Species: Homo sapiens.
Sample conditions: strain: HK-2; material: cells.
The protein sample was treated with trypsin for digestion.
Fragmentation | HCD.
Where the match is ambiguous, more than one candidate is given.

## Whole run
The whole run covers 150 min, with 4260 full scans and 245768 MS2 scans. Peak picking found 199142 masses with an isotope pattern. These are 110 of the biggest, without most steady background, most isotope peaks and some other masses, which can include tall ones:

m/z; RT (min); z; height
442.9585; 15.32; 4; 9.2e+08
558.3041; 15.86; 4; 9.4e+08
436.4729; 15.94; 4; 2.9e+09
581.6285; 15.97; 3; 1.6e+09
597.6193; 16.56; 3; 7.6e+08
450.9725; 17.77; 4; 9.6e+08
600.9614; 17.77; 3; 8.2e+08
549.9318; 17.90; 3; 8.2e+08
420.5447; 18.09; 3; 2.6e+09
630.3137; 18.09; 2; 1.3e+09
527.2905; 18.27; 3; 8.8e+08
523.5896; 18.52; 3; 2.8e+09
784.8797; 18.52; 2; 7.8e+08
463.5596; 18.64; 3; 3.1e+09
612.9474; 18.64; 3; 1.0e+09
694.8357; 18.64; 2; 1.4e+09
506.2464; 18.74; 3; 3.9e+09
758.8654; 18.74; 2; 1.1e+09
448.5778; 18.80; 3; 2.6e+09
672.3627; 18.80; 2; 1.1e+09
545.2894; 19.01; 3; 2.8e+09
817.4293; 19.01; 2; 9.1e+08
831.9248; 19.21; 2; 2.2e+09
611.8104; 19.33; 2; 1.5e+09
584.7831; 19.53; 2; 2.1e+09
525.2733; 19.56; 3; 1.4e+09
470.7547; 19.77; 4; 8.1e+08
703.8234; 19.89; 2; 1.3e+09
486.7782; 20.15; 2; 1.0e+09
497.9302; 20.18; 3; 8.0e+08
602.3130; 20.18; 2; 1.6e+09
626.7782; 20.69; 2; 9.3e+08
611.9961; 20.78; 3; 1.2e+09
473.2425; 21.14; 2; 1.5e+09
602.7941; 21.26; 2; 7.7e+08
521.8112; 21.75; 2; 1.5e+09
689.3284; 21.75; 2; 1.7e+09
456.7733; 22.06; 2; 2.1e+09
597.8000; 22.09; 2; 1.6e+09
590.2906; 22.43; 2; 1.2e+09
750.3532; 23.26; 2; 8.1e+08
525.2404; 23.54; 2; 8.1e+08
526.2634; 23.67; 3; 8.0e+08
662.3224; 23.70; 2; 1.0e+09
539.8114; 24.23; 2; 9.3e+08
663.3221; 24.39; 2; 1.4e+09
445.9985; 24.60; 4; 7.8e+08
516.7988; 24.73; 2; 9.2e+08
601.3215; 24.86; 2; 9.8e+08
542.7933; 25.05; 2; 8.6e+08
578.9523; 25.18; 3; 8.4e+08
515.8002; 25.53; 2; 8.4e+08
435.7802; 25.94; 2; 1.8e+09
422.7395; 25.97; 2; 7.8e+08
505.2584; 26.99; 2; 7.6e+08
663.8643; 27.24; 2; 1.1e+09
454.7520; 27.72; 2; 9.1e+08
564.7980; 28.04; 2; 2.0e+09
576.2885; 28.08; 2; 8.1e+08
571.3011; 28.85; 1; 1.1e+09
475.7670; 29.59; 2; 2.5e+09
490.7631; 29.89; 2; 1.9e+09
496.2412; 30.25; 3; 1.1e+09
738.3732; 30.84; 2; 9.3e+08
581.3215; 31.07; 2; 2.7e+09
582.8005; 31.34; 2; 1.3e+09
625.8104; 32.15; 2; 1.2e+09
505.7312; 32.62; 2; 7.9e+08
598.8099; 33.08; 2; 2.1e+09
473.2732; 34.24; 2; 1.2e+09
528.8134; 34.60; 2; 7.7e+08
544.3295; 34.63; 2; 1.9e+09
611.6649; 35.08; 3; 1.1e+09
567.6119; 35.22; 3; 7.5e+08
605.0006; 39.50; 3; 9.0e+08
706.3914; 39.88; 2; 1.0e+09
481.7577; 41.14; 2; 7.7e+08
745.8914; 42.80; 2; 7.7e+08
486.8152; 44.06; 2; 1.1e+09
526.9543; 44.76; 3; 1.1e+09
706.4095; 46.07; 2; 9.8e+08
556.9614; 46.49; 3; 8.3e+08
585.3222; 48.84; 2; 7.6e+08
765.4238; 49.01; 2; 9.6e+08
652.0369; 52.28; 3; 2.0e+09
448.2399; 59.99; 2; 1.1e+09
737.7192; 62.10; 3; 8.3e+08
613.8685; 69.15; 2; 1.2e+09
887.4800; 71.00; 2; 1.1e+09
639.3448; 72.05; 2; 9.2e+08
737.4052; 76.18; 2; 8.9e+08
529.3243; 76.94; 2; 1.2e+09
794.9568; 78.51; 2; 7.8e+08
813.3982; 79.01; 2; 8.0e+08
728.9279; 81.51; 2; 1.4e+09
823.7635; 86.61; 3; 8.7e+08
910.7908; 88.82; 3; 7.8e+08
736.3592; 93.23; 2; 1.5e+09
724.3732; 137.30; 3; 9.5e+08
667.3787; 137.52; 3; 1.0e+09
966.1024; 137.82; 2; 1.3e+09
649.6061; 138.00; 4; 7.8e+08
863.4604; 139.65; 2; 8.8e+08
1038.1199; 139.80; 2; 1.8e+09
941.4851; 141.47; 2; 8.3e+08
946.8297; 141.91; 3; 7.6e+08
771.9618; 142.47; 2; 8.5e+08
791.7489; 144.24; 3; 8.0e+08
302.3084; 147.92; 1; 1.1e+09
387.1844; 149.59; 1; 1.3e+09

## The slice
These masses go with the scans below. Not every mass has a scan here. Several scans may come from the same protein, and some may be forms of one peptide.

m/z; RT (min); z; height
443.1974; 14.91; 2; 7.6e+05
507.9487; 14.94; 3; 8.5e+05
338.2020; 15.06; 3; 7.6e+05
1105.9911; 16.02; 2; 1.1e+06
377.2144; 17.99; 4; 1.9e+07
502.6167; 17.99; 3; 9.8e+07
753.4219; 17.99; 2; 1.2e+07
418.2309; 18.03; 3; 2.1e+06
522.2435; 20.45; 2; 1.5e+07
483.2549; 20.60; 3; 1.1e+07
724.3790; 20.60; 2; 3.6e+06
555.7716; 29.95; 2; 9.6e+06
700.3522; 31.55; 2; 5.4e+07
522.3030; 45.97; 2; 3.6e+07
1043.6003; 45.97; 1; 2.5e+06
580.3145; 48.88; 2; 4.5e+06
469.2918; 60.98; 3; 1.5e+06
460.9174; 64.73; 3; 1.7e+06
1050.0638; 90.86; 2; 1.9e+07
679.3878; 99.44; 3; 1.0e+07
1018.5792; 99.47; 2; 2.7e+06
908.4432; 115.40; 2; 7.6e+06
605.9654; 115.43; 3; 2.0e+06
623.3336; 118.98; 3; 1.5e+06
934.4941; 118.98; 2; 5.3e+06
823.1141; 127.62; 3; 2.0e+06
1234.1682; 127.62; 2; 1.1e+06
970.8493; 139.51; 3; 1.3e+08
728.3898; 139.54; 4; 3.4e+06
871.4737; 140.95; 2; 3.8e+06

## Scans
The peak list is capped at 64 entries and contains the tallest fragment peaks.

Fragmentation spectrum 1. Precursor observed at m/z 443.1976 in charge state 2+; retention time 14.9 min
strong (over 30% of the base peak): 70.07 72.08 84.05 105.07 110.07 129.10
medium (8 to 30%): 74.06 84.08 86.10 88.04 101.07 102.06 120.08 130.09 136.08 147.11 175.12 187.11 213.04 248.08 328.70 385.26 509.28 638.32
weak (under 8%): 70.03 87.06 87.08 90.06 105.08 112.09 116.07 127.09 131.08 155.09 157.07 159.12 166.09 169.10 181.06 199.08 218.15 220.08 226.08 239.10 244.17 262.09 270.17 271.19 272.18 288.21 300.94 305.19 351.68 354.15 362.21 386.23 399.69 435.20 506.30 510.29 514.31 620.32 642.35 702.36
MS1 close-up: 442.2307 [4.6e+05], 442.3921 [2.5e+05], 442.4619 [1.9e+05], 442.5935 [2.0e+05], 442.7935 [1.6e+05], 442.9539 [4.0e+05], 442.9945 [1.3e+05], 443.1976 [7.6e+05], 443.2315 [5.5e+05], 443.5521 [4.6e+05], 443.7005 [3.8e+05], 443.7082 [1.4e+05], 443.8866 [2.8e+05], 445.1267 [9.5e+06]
Proposed peptides:
1. SC(+57.02)EFGSAK [very likely]
Fragment ions: {"84.05": "E-H2O immonium", "84.08": "K-NH3 immonium", "102.06": "E immonium", "120.08": "F immonium", "129.10": "y1-H2O", "130.09": "y1-NH3", "147.11": "y1", "218.15": "y2", "220.08": "a2", "248.08": "b2", "305.19": "y3", "362.21": "y4", "399.69": "y7(2+)", "509.28": "y5", "620.32": "y6-H2O", "638.32": "y6"}

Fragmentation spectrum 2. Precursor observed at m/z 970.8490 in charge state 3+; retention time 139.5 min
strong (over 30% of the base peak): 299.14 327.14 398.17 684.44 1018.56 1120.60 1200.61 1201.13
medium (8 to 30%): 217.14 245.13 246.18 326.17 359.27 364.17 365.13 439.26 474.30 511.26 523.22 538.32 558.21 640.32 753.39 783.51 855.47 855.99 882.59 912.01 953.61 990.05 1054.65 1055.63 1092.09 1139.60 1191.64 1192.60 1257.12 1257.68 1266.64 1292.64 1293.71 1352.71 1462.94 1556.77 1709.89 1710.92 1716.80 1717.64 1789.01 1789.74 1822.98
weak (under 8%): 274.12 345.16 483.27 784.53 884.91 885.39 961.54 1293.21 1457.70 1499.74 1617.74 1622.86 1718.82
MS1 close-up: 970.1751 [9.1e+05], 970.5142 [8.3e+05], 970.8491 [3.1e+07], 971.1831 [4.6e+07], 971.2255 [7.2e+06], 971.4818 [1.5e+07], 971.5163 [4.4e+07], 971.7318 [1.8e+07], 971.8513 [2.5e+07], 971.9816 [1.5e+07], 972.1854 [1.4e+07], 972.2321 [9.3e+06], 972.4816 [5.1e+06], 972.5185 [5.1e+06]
Proposed peptides:
1. YYALC(+57.02)GFGGVLSC(+57.02)GLTHTAVVPLDLVK [near certain]
Fragment ions: {"246.18": "y2", "274.12": "int LC(+57.02)", "299.14": "a2", "326.17": "int PLD", "327.14": "b2", "359.27": "y3", "365.13": "int C(+57.02)GF", "398.17": "b3", "474.30": "y4", "511.26": "b4", "538.32": "int PLDLV", "684.44": "y6", "783.51": "y7", "855.47": "y16(2+)", "912.01": "y17(2+)", "953.61": "y9", "961.54": "y18(2+)", "990.05": "y19(2+)", "1018.56": "y20(2+)", "1054.65": "y10", "1092.09": "y21(2+)", "1120.60": "y22(2+)", "1191.64": "y23-H2O(2+)", "1200.61": "y23(2+)", "1622.86": "y15", "1709.89": "y16", "1822.98": "y17"}

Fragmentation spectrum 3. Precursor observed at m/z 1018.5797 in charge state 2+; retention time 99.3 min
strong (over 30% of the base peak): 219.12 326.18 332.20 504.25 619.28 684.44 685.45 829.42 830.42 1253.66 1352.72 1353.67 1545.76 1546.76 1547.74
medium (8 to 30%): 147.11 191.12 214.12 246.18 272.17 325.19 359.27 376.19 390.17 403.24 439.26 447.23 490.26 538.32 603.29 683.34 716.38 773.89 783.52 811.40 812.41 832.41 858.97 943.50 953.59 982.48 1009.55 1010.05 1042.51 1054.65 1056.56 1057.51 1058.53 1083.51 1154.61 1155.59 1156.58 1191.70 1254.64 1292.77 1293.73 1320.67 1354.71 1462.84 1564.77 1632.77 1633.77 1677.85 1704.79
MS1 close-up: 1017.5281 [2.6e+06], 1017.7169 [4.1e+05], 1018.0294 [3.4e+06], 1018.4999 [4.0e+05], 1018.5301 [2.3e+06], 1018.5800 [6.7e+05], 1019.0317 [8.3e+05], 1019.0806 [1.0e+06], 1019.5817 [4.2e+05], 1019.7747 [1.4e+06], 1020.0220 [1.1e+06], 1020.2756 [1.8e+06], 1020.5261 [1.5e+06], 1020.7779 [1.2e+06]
Against scan 2, this peptide measures about 874.38 Da lighter. The peaks in common include that scan's y2, y3, y6, y9 and y10.
Proposed peptides:
1. GGVLSC(+57.02)GLTHTAVVPLDLVK [near certain]
Fragment ions: {"147.11": "y1", "214.12": "b3", "246.18": "y2", "326.18": "int PLD", "359.27": "y3", "439.26": "int PLDL", "538.32": "int PLDLV", "684.44": "y6", "716.38": "b15-H2O(2+)", "830.42": "b17-H2O(2+)", "953.59": "y9", "982.48": "b10", "1009.55": "precursor-H2O(2+)", "1010.05": "precursor-NH3(2+)", "1054.65": "y10", "1083.51": "b11", "1191.70": "y11", "1253.66": "b13", "1292.77": "y12", "1352.72": "b14", "1462.84": "y14", "1677.85": "b17"}

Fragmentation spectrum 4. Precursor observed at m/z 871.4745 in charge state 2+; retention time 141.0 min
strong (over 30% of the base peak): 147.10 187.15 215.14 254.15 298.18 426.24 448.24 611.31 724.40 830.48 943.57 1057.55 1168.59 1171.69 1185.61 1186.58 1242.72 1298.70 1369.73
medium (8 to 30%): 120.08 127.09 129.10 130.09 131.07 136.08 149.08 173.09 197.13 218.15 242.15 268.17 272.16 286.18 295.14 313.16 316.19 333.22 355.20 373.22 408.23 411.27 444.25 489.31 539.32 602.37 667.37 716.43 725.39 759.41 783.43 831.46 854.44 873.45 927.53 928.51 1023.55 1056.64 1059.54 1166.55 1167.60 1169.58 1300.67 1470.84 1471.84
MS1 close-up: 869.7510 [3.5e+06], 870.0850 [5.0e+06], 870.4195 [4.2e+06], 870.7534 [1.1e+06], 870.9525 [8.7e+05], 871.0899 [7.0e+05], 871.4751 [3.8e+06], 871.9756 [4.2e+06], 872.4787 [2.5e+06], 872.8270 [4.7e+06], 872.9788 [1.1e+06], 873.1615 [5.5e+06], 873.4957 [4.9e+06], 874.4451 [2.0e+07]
Proposed peptides:
1. GTLTALQWFIYDSVK [near certain]
Fragment ions: {"120.08": "F immonium", "129.10": "y1-H2O", "130.09": "y1-NH3", "136.08": "Y immonium", "173.09": "int TA", "187.15": "int TL-CO", "197.13": "int TL-H2O", "215.14": "int TL", "242.15": "int LQ", "254.15": "b3-H2O", "268.17": "int LTA-H2O", "272.16": "b3", "286.18": "int LTA", "316.19": "y3-NH3", "333.22": "y3", "355.20": "b4-H2O", "373.22": "b4", "426.24": "b5-H2O", "444.25": "b5", "448.24": "y4", "539.32": "b6-H2O", "611.31": "y5", "724.40": "y6", "783.43": "y13-H2O(2+)", "854.44": "b8-NH3", "1057.55": "y8", "1167.60": "y9-H2O", "1168.59": "y9-NH3", "1185.61": "y9", "1298.70": "y10", "1369.73": "y11"}

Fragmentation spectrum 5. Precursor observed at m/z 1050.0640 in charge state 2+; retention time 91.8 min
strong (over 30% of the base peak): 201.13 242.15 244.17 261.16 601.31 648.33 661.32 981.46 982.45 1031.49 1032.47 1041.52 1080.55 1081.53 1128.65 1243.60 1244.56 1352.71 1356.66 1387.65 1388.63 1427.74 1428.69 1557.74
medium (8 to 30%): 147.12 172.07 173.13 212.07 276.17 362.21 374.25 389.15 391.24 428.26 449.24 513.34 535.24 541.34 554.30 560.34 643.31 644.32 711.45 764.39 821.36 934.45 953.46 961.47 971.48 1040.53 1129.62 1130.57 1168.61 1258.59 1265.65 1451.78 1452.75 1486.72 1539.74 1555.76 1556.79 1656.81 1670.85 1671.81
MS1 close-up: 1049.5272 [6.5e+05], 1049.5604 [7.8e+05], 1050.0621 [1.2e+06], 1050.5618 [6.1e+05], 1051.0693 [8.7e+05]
Proposed peptides:
1. GVFC(+57.02)AIVSHPADSVVSVLNK [likely]
Fragment ions: {"147.12": "y1", "261.16": "y2", "276.17": "a3", "374.25": "y3", "535.24": "b5", "560.34": "y5", "648.33": "b6", "953.46": "b9-H2O", "971.48": "b9", "1041.52": "precursor-NH3(2+)", "1128.65": "y11", "1352.71": "y13", "1451.78": "y14", "1539.74": "b15"}

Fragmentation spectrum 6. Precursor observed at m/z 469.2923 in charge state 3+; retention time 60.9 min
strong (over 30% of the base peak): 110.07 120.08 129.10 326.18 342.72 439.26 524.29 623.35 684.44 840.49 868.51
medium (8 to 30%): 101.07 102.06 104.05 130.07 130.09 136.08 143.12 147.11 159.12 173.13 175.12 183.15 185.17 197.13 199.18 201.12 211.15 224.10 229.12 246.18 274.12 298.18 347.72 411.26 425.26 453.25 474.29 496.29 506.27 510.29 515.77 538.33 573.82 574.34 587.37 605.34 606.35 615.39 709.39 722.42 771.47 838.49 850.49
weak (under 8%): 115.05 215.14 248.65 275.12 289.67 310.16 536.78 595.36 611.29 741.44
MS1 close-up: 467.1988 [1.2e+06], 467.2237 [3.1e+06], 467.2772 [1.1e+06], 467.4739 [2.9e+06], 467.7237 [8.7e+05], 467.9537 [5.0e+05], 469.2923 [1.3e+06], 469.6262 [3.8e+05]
Compared with scan 3, the neutral mass is about 630.29 Da lighter. Shared peaks include that scan's y1, y2 and y6. Moved by the same mass: scan 3's b13 to 623.35 (b6 here), b14 to 722.42 (b7 here).
Proposed peptides:
1. LTHTAVVPLDLVK [near certain]
Fragment ions: {"110.07": "H immonium", "129.10": "y1-H2O", "130.09": "y1-NH3", "147.11": "y1", "197.13": "b2-H2O", "215.14": "b2", "246.18": "y2", "342.72": "y6(2+)", "439.26": "int PLDL", "453.25": "b4", "474.29": "y4", "496.29": "a5", "506.27": "b5-H2O", "524.29": "b5", "538.33": "int PLDLV", "595.36": "a6", "605.34": "b6-H2O", "623.35": "b6", "684.44": "y6", "722.42": "b7"}

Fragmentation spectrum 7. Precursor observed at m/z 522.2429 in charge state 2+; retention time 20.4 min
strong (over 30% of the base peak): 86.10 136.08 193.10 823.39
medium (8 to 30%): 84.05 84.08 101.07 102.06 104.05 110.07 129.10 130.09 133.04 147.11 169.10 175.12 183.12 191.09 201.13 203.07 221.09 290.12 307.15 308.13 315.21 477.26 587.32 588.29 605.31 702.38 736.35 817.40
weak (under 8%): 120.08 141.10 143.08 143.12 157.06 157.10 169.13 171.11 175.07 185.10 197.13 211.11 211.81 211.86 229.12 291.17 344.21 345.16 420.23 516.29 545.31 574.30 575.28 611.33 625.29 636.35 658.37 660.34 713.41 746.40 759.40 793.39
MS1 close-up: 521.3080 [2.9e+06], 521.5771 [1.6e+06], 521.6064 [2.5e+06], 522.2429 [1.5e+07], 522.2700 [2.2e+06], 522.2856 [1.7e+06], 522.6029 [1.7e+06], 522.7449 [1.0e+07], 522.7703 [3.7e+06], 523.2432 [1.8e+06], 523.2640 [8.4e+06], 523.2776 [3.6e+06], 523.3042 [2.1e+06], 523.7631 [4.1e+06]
Proposed peptides:
1. GYSMQGLC(+57.02)K [near certain]
Fragment ions: {"84.05": "Q-NH3 immonium", "84.08": "K-NH3 immonium", "86.10": "L/I immonium", "101.07": "Q immonium", "104.05": "M immonium", "129.10": "y1-H2O", "130.09": "y1-NH3", "133.04": "C(cam) immonium", "136.08": "Y immonium", "143.12": "int GL-CO", "147.11": "y1", "171.11": "int GL", "193.10": "a2", "221.09": "b2", "290.12": "b3-H2O", "307.15": "y2", "308.13": "b3", "420.23": "y3", "477.26": "y4", "588.29": "y5-NH3", "605.31": "y5", "736.35": "y6", "823.39": "y7"}

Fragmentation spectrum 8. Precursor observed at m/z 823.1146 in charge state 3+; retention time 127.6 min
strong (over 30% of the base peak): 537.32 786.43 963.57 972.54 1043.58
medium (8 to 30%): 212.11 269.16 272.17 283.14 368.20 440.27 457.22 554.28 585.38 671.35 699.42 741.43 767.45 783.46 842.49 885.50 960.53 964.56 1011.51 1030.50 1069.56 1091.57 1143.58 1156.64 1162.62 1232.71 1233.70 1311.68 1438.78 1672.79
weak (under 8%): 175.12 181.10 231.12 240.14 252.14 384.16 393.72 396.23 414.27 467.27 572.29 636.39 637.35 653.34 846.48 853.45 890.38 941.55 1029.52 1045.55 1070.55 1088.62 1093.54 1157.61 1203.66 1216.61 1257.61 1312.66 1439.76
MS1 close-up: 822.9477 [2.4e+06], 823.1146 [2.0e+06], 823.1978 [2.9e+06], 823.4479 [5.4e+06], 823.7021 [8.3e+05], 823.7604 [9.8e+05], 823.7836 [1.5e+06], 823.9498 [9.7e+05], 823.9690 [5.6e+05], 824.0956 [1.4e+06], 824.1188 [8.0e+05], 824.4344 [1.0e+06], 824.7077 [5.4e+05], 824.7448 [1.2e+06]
Proposed peptides:
1. SADGALGVSISAPGGAIASVPNWTLR [very likely]
Fragment ions: {"175.12": "y1", "212.11": "int PGG", "283.14": "int APGG", "384.16": "b5-H2O", "393.72": "y6(2+)", "467.27": "int PGGAIA", "653.34": "b8-H2O", "671.35": "b8", "786.43": "y6", "846.48": "y17-H2O(2+)", "853.45": "b10-H2O", "885.50": "y7", "972.54": "y8", "1011.51": "b12-H2O", "1029.52": "b12", "1043.58": "y9", "1088.62": "y23-H2O(2+)", "1156.64": "y10", "1311.68": "b16", "1438.78": "y14"}

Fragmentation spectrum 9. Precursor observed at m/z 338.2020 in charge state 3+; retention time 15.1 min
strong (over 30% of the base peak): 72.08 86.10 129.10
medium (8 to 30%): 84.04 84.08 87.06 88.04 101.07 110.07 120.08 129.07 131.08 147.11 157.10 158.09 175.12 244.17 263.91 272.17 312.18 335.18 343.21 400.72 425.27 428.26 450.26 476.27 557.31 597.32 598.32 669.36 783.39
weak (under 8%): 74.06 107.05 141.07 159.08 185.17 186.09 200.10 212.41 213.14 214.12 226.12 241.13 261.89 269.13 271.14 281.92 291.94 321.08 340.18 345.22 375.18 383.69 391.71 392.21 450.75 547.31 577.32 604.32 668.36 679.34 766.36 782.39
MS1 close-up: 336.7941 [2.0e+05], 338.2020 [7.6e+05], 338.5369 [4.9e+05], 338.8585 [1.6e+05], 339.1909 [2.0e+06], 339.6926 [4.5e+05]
Proposed peptides:
1. IVDKEGVPR [near certain]
Fragment ions: {"72.08": "V immonium", "84.04": "E-H2O immonium", "84.08": "K-NH3 immonium", "86.10": "L/I immonium", "88.04": "D immonium", "129.10": "int GV-CO", "157.10": "int GV", "158.09": "y1-NH3", "175.12": "y1", "185.17": "a2", "272.17": "y2", "343.21": "y6(2+)", "391.71": "y7-H2O(2+)", "392.21": "y7-NH3(2+)", "400.72": "y7(2+)", "428.26": "y4", "450.26": "y8(2+)", "557.31": "y5", "783.39": "y7-NH3"}

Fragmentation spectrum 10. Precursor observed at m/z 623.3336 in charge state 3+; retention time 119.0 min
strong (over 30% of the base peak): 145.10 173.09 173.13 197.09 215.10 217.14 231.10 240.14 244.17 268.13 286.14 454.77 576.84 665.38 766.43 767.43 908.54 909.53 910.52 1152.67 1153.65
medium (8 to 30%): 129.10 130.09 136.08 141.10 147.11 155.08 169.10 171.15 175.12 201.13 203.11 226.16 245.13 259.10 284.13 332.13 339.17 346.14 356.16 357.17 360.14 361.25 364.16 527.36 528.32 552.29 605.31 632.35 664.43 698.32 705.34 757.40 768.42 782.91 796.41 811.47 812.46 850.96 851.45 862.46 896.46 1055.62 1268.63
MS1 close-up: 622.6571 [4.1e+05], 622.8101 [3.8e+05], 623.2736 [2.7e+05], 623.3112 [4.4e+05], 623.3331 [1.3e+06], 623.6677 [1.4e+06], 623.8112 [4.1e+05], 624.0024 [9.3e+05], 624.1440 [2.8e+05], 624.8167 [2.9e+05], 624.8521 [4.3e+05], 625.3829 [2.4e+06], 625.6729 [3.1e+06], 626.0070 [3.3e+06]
Proposed peptides:
1. (+42.01)-ATAATEEPFPFHGLLPK [near certain]
Fragment ions: {"129.10": "y1-H2O", "130.09": "y1-NH3", "147.11": "y1", "197.09": "b2-H2O", "215.10": "b2", "244.17": "y2", "268.13": "b3-H2O", "286.14": "b3", "339.17": "b4-H2O", "357.17": "b4", "360.14": "int TEE", "454.77": "y8(2+)", "527.36": "y5", "528.32": "y9(2+)", "552.29": "int PFHGL", "576.84": "y10(2+)", "632.35": "y11-H2O(2+)", "665.38": "int PFHGLL", "698.32": "b7-H2O", "782.91": "y14-H2O(2+)", "811.47": "y7", "908.54": "y8", "1055.62": "y9", "1152.67": "y10"}

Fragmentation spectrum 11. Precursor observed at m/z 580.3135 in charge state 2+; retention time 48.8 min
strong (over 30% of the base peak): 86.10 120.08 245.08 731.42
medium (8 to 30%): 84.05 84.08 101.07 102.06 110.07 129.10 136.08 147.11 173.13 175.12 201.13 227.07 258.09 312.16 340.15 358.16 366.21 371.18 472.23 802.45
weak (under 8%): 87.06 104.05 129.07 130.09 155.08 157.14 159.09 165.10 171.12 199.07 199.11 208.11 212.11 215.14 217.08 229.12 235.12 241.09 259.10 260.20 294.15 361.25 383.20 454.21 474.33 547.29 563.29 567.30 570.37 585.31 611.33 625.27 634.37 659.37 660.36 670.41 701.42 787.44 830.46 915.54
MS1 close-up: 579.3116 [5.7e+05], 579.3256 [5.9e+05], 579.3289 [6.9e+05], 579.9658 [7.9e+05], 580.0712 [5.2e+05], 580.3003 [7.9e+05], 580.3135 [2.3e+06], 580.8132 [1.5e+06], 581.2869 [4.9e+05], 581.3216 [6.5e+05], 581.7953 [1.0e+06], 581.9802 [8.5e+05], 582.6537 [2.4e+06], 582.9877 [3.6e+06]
Proposed peptides:
1. EDLAPC(+57.02)ITLK [near certain]
Fragment ions: {"84.05": "E-H2O immonium", "84.08": "K-NH3 immonium", "86.10": "L/I immonium", "102.06": "a1", "129.10": "y1-H2O", "130.09": "y1-NH3", "147.11": "y1", "201.13": "int DL-CO", "215.14": "int IT", "217.08": "a2", "227.07": "b2-H2O", "229.12": "int DL", "245.08": "b2", "258.09": "int PC(+57.02)", "260.20": "y2", "340.15": "b3-H2O", "358.16": "b3", "361.25": "y3", "366.21": "y6(2+)", "371.18": "int PC(+57.02)I", "472.23": "int PC(+57.02)IT", "474.33": "y4", "585.31": "int PC(+57.02)ITL", "634.37": "y5", "731.42": "y6", "802.45": "y7", "915.54": "y8"}

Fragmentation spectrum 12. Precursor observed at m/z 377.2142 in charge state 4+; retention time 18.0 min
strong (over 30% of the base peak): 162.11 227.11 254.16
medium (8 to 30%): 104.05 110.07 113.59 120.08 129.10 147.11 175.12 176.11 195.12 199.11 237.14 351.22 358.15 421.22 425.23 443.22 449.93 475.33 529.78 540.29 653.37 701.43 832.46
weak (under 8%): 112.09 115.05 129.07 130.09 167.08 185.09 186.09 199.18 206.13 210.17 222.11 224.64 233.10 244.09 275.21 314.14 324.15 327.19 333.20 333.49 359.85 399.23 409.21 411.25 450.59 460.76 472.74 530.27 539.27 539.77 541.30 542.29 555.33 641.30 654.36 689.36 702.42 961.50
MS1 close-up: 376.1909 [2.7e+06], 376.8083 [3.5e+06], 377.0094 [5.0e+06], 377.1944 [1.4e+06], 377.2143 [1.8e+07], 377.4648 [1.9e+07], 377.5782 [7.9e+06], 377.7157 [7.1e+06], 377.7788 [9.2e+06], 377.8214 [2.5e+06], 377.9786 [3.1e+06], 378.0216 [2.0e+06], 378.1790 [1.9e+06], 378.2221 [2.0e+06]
Proposed peptides:
1. RPPPPEMPESLKK [near certain]
Fragment ions: {"104.05": "M immonium", "112.09": "R-NH3 immonium", "129.10": "y1-H2O", "130.09": "y1-NH3", "147.11": "y1", "176.11": "b3(2+)", "224.64": "b4(2+)", "237.14": "b2-NH3", "254.16": "b2", "275.21": "y2", "333.20": "b3-H2O", "351.22": "b3", "358.15": "int PEM", "443.22": "b8-NH3(2+)", "472.74": "y8-NH3(2+)", "475.33": "y4", "529.78": "y9(2+)", "701.43": "y6", "832.46": "y7", "961.50": "y8"}

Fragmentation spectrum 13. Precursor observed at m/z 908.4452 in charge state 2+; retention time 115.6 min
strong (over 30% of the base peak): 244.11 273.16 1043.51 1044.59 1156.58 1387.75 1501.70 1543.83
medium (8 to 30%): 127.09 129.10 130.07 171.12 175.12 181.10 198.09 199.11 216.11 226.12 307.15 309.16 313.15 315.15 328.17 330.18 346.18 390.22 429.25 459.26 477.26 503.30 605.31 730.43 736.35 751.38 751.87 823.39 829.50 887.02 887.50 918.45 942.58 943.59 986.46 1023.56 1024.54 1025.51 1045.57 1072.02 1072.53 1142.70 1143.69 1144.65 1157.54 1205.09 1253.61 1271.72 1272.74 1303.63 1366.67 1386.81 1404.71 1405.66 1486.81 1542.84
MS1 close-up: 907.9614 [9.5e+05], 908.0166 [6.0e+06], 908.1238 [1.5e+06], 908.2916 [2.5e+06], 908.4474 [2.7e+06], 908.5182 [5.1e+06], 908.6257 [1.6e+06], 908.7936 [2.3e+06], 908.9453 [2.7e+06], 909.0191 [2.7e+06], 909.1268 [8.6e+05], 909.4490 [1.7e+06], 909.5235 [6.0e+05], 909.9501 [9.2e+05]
Against scan 7, the neutral mass is about 772.40 Da heavier. Shared peaks include that scan's y2, y4, y5, y6 and y7.
Proposed peptides:
1. GWAPTFLGYSMQGLC(+57.02)K [near certain]
Fragment ions: {"129.10": "y1-H2O", "216.11": "a2", "244.11": "b2", "307.15": "y2", "315.15": "b3", "477.26": "y4", "605.31": "y5", "736.35": "y6", "751.38": "y13(2+)", "823.39": "y7", "986.46": "y8", "1156.58": "y10", "1303.63": "y11", "1501.70": "y13"}

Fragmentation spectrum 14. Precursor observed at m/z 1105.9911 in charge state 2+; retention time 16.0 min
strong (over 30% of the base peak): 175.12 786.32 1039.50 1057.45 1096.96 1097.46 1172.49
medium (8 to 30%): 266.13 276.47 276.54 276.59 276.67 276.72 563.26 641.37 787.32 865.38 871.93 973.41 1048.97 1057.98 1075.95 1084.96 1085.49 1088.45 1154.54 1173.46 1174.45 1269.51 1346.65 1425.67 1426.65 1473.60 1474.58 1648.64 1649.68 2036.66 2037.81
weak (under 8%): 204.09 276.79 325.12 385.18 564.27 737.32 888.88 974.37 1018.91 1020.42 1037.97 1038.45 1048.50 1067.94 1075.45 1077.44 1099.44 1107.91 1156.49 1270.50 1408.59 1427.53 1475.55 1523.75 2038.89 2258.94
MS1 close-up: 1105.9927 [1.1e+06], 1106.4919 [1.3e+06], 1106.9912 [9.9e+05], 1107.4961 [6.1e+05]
Proposed peptides:
1. HQHMHDRDDLYAEQMER [very likely]
Fragment ions: {"175.12": "y1", "266.13": "b2", "385.18": "b3-H2O", "563.26": "y4", "786.32": "b6", "888.88": "b14(2+)", "973.41": "y15(2+)", "1018.91": "b16(2+)", "1039.50": "y8", "1057.45": "b8", "1096.96": "precursor-H2O(2+)", "1097.46": "precursor-NH3(2+)", "1154.54": "y9", "1172.49": "b9", "1408.59": "y11-NH3", "1425.67": "y11"}

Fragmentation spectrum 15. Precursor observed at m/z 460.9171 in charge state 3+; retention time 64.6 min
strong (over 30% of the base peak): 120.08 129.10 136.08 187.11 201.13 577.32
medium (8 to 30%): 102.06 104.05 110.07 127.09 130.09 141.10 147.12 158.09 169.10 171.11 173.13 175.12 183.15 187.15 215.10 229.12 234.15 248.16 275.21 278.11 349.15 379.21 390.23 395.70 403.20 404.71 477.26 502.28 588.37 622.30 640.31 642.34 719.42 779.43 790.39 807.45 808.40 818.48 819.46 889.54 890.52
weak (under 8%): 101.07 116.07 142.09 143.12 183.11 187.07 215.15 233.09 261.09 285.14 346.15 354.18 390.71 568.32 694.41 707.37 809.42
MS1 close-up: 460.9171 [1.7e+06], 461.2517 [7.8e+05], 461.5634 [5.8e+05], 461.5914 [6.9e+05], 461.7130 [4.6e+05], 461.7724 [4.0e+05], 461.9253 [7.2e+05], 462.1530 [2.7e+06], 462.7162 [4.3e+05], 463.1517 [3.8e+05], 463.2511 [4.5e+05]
Proposed peptides:
1. DVYNAVMDVVKK [very likely]
Fragment ions: {"104.05": "M immonium", "129.10": "y1-H2O", "130.09": "y1-NH3", "136.08": "Y immonium", "147.12": "y1", "187.11": "a2", "215.10": "b2", "275.21": "y2", "349.15": "int YNA", "502.28": "y9(2+)", "588.37": "y5", "719.42": "y6", "818.48": "y7", "889.54": "y8"}

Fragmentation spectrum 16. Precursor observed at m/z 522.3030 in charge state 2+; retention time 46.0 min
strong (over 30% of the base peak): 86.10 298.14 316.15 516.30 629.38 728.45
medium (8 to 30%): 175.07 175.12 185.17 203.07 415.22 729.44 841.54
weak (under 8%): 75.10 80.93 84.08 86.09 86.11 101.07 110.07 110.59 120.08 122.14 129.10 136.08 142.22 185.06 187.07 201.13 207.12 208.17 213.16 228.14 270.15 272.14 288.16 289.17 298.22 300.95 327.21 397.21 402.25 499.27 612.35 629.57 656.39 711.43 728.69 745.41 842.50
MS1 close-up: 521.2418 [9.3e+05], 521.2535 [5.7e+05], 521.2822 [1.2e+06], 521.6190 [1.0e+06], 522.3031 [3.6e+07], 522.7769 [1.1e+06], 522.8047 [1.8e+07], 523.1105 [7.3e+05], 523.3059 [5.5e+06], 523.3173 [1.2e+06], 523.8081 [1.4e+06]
Proposed peptides:
1. DSLVINLNR [near certain]
Fragment ions: {"86.10": "L/I immonium", "175.07": "a2", "175.12": "y1", "185.06": "b2-H2O", "185.17": "int LV-CO", "201.13": "int SL", "203.07": "b2", "213.16": "int LV", "228.14": "int IN", "272.14": "y2-NH3", "288.16": "a3", "289.17": "y2", "298.14": "b3-H2O", "316.15": "b3", "327.21": "int VIN", "397.21": "b4-H2O", "402.25": "y3", "415.22": "b4", "499.27": "y4-NH3", "516.30": "y4", "629.38": "y5", "728.45": "y6", "841.54": "y7"}

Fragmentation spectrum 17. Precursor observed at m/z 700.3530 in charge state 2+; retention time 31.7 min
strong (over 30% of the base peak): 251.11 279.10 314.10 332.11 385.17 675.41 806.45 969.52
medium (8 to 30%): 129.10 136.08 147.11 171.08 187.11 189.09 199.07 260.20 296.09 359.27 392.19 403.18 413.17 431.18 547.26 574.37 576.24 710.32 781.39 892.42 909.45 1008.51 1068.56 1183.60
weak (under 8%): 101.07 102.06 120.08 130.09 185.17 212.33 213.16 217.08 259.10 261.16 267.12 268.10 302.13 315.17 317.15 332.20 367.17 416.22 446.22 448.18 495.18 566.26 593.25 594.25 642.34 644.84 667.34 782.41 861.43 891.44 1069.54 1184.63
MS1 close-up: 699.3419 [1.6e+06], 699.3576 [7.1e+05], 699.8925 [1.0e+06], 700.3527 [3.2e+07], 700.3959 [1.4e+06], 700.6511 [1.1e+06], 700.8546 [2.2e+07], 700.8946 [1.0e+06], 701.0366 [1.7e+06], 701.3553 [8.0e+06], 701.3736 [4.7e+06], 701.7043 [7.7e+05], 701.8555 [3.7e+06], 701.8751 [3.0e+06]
Proposed peptides:
1. DYLVQNTSFANK [near certain]
Fragment ions: {"101.07": "Q immonium", "120.08": "F immonium", "129.10": "y1-H2O", "130.09": "y1-NH3", "136.08": "Y immonium", "147.11": "y1", "251.11": "a2", "261.16": "y2", "279.10": "b2", "315.17": "y3-NH3", "332.20": "y3", "392.19": "b3", "781.39": "y7", "891.44": "y8-H2O", "892.42": "y8-NH3", "909.45": "y8", "1008.51": "y9"}

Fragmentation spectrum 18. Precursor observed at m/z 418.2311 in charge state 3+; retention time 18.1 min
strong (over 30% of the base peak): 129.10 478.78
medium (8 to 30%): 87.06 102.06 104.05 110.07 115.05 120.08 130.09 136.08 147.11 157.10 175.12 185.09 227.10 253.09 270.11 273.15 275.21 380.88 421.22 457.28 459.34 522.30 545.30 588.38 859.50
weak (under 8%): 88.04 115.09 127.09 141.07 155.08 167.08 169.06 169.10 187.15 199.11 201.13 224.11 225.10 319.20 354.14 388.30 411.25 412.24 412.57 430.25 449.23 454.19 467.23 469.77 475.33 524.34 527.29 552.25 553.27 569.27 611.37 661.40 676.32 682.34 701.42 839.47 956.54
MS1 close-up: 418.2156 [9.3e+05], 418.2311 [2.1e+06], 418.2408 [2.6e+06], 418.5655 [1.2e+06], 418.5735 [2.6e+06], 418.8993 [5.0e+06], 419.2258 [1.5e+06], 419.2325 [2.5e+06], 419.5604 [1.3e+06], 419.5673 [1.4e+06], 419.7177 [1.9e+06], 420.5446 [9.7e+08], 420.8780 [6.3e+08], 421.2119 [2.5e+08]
Compared with scan 12, the neutral mass is about 253.16 Da lighter. The two peak together, so the shorter may have broken off the longer in the ion source. The peaks in common include scan 12's y1, y2, y4 and y6.
Proposed peptides:
1. PPPEMPESLKK [very likely]
Fragment ions: {"102.06": "E immonium", "104.05": "M immonium", "129.10": "y1-H2O", "130.09": "y1-NH3", "147.11": "y1", "275.21": "y2", "388.30": "y3", "421.22": "b4", "475.33": "y4", "552.25": "b5", "701.42": "y6"}

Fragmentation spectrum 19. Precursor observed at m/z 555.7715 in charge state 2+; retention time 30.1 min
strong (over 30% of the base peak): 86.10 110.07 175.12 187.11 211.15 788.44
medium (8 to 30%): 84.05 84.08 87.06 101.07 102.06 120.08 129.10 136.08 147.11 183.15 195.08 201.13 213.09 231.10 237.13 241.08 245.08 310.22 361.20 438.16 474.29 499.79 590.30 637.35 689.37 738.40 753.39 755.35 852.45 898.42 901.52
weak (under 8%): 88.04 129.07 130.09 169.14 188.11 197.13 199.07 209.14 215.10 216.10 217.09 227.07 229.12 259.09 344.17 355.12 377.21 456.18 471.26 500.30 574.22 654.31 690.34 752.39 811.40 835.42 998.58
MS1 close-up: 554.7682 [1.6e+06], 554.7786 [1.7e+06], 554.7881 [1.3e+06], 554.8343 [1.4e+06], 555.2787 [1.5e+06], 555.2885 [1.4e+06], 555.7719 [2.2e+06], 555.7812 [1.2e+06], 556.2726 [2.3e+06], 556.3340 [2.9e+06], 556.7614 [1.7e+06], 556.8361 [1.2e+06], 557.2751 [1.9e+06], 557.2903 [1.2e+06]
Proposed peptides:
1. EENTYLWR [near certain]
Fragment ions: {"84.05": "E-H2O immonium", "86.10": "L/I immonium", "87.06": "N immonium", "102.06": "a1", "136.08": "Y immonium", "175.12": "y1", "231.10": "a2", "241.08": "b2-H2O", "259.09": "b2", "344.17": "y2-NH3", "361.20": "y2", "456.18": "b4-H2O", "474.29": "y3", "637.35": "y4", "738.40": "y5", "835.42": "y6-NH3", "852.45": "y6"}

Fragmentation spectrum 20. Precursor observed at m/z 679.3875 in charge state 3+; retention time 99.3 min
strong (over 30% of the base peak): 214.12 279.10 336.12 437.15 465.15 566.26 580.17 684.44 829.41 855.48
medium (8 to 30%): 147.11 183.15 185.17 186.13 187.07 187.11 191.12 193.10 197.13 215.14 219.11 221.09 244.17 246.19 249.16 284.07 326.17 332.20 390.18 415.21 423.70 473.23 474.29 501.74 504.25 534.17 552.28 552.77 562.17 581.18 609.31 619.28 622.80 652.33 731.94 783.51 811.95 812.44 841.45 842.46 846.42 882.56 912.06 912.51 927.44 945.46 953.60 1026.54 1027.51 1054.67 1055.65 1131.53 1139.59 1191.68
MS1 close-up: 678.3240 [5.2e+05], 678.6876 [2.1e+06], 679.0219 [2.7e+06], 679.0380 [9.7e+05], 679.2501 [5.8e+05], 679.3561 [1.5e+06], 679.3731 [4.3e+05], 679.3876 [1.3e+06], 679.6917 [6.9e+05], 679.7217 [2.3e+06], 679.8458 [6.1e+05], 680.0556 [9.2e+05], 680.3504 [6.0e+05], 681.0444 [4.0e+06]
Same neutral mass as scan 3, in a different charge state and at about the same time. The peaks in common include that scan's b3, y1, y2, y6 and y9.
Proposed peptides:
1. GGVLSC(+57.02)GLTHTAVVPLDLVK [near certain]
Fragment ions: {"147.11": "y1", "186.13": "a3", "214.12": "b3", "246.19": "y2", "474.29": "y4", "684.44": "y6", "731.94": "y14(2+)", "783.51": "y7", "811.95": "y15(2+)", "855.48": "y16(2+)", "882.56": "y8", "953.60": "y9", "1054.67": "y10"}

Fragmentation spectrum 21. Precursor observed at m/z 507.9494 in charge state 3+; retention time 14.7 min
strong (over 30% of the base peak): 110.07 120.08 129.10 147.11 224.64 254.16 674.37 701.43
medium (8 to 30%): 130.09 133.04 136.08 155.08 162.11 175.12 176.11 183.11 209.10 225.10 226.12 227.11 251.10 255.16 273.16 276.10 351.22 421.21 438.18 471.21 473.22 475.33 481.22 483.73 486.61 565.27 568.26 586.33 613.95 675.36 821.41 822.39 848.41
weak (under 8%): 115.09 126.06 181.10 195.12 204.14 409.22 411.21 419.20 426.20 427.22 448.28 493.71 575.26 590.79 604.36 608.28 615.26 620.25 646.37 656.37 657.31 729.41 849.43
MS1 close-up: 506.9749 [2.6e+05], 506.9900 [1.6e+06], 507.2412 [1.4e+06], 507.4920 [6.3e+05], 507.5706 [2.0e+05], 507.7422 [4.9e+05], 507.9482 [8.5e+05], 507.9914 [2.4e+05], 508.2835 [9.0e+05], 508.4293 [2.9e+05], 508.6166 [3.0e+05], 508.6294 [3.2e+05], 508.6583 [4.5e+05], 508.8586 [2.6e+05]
Compared with scan 12, the neutral mass is about 16.00 Da heavier. The peaks in common include that scan's b2, b3, b3(2+), b4(2+), y1, y4 and y6.
Proposed peptides:
1. RPPPPEM(+15.99)PESLKK [near certain]
Fragment ions: {"129.10": "y1-H2O", "130.09": "y1-NH3", "147.11": "y1", "176.11": "b3(2+)", "224.64": "b4(2+)", "254.16": "b2", "273.16": "b5(2+)", "351.22": "b3", "411.21": "b7(2+)", "421.21": "int PPPE", "427.22": "int PESL", "448.28": "b4", "475.33": "y4", "486.61": "precursor-CH4SO(3+)", "646.37": "a6", "656.37": "b6-H2O", "674.37": "b6", "701.43": "y6", "821.41": "b7"}

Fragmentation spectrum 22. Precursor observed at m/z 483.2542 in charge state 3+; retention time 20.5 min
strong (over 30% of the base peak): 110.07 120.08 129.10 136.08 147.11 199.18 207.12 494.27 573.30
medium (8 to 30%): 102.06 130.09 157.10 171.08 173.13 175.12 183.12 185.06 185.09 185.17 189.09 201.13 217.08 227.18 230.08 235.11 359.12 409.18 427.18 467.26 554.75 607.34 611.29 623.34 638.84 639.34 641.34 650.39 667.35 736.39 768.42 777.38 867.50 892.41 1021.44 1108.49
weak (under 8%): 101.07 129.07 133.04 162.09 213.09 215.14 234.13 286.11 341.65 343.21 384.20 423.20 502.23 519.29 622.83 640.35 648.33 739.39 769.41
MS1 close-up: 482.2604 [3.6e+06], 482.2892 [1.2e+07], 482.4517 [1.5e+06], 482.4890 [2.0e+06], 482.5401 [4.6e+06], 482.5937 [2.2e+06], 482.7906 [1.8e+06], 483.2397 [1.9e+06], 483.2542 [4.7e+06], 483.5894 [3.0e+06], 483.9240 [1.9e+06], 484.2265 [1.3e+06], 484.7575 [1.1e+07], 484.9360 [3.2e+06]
Proposed peptides:
1. LLLSEDEEDTKR [near certain]
Fragment ions: {"102.06": "E immonium", "175.12": "y1", "199.18": "a2", "227.18": "b2", "502.23": "y8-H2O(2+)", "519.29": "y4", "554.75": "y9(2+)", "611.29": "y10(2+)", "648.33": "y5", "777.38": "y6", "892.41": "y7", "1021.44": "y8", "1108.49": "y9"}

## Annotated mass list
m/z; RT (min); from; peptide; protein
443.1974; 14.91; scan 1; SC(+57.02)EFGSAK; SLC25A3
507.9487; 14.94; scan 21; RPPPPEM(+15.99)PESLKK; SLC25A3 (or a close relative)
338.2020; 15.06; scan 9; IVDKEGVPR; EIF3C (or a close relative)
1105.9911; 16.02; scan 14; HQHMHDRDDLYAEQMER; SUPT16H
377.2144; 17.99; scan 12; RPPPPEMPESLKK; SLC25A3 (or a close relative)
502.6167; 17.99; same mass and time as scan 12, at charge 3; RPPPPEMPESLKK; SLC25A3 (or a close relative)
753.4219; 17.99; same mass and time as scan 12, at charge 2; RPPPPEMPESLKK; SLC25A3 (or a close relative)
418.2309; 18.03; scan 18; PPPEMPESLKK; SLC25A3 (or a close relative)
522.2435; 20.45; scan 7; GYSMQGLC(+57.02)K; SLC25A3 (or a close relative)
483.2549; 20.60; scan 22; LLLSEDEEDTKR; EIF3C (or a close relative)
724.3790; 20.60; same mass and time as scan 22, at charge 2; LLLSEDEEDTKR; EIF3C (or a close relative)
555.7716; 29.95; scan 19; EENTYLWR; SLC25A3 (or a close relative)
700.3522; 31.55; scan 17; DYLVQNTSFANK; TPP2
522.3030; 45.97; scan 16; DSLVINLNR; SUPT16H
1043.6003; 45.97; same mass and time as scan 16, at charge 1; DSLVINLNR; SUPT16H
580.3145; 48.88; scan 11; EDLAPC(+57.02)ITLK; TPP2
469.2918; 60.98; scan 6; LTHTAVVPLDLVK; SLC25A3
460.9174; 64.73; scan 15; DVYNAVMDVVKK; SUPT16H
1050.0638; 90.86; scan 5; GVFC(+57.02)AIVSHPADSVVSVLNK (uncertain); SLC25A3 (or a close relative), if the peptide is right
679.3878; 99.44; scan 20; GGVLSC(+57.02)GLTHTAVVPLDLVK; SLC25A3
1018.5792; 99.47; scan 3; GGVLSC(+57.02)GLTHTAVVPLDLVK; SLC25A3
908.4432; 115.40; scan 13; GWAPTFLGYSMQGLC(+57.02)K; SLC25A3 (or a close relative)
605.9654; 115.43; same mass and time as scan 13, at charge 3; GWAPTFLGYSMQGLC(+57.02)K; SLC25A3 (or a close relative)
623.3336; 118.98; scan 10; (+42.01)-ATAATEEPFPFHGLLPK; TPP2
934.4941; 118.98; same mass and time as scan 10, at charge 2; (+42.01)-ATAATEEPFPFHGLLPK; TPP2
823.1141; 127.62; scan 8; SADGALGVSISAPGGAIASVPNWTLR; TPP2
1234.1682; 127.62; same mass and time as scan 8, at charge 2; SADGALGVSISAPGGAIASVPNWTLR; TPP2
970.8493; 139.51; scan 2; YYALC(+57.02)GFGGVLSC(+57.02)GLTHTAVVPLDLVK; SLC25A3
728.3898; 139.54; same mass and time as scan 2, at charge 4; YYALC(+57.02)GFGGVLSC(+57.02)GLTHTAVVPLDLVK; SLC25A3
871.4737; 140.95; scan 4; GTLTALQWFIYDSVK; SLC25A3 (or a close relative)

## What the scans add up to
- Scans 1, 2, 3, 4, 6, 7, 12, 13, 18, 19, 20 and 21: 10 peptides of Isoform B of Solute carrier family 25 member 3 (SLC25A3, Q00325-2). These scans cover residues 55-89, 121-136, 153-160, 322-336 and 343-355 of its 361 residues. 6 of the peptides could also come from a close relative. Scan 5 may belong here too.
- Scans 8, 10, 11 and 17: 4 peptides of Tripeptidyl-peptidase 2 (TPP2, P29144). These scans cover residues 2-18, 415-440, 509-520 and 782-791 of its 1249 residues.
- Scans 9 and 22: 2 peptides of Eukaryotic translation initiation factor 3 subunit C (EIF3C, Q99613). These scans cover residues 36-47 and 96-104 of its 913 residues. Each could also come from a close relative.
- Scans 14, 15 and 16: 3 peptides of FACT complex subunit SPT16 (SUPT16H, Q9Y5B9). These scans cover residues 324-335, 649-657 and 754-770 of its 1047 residues.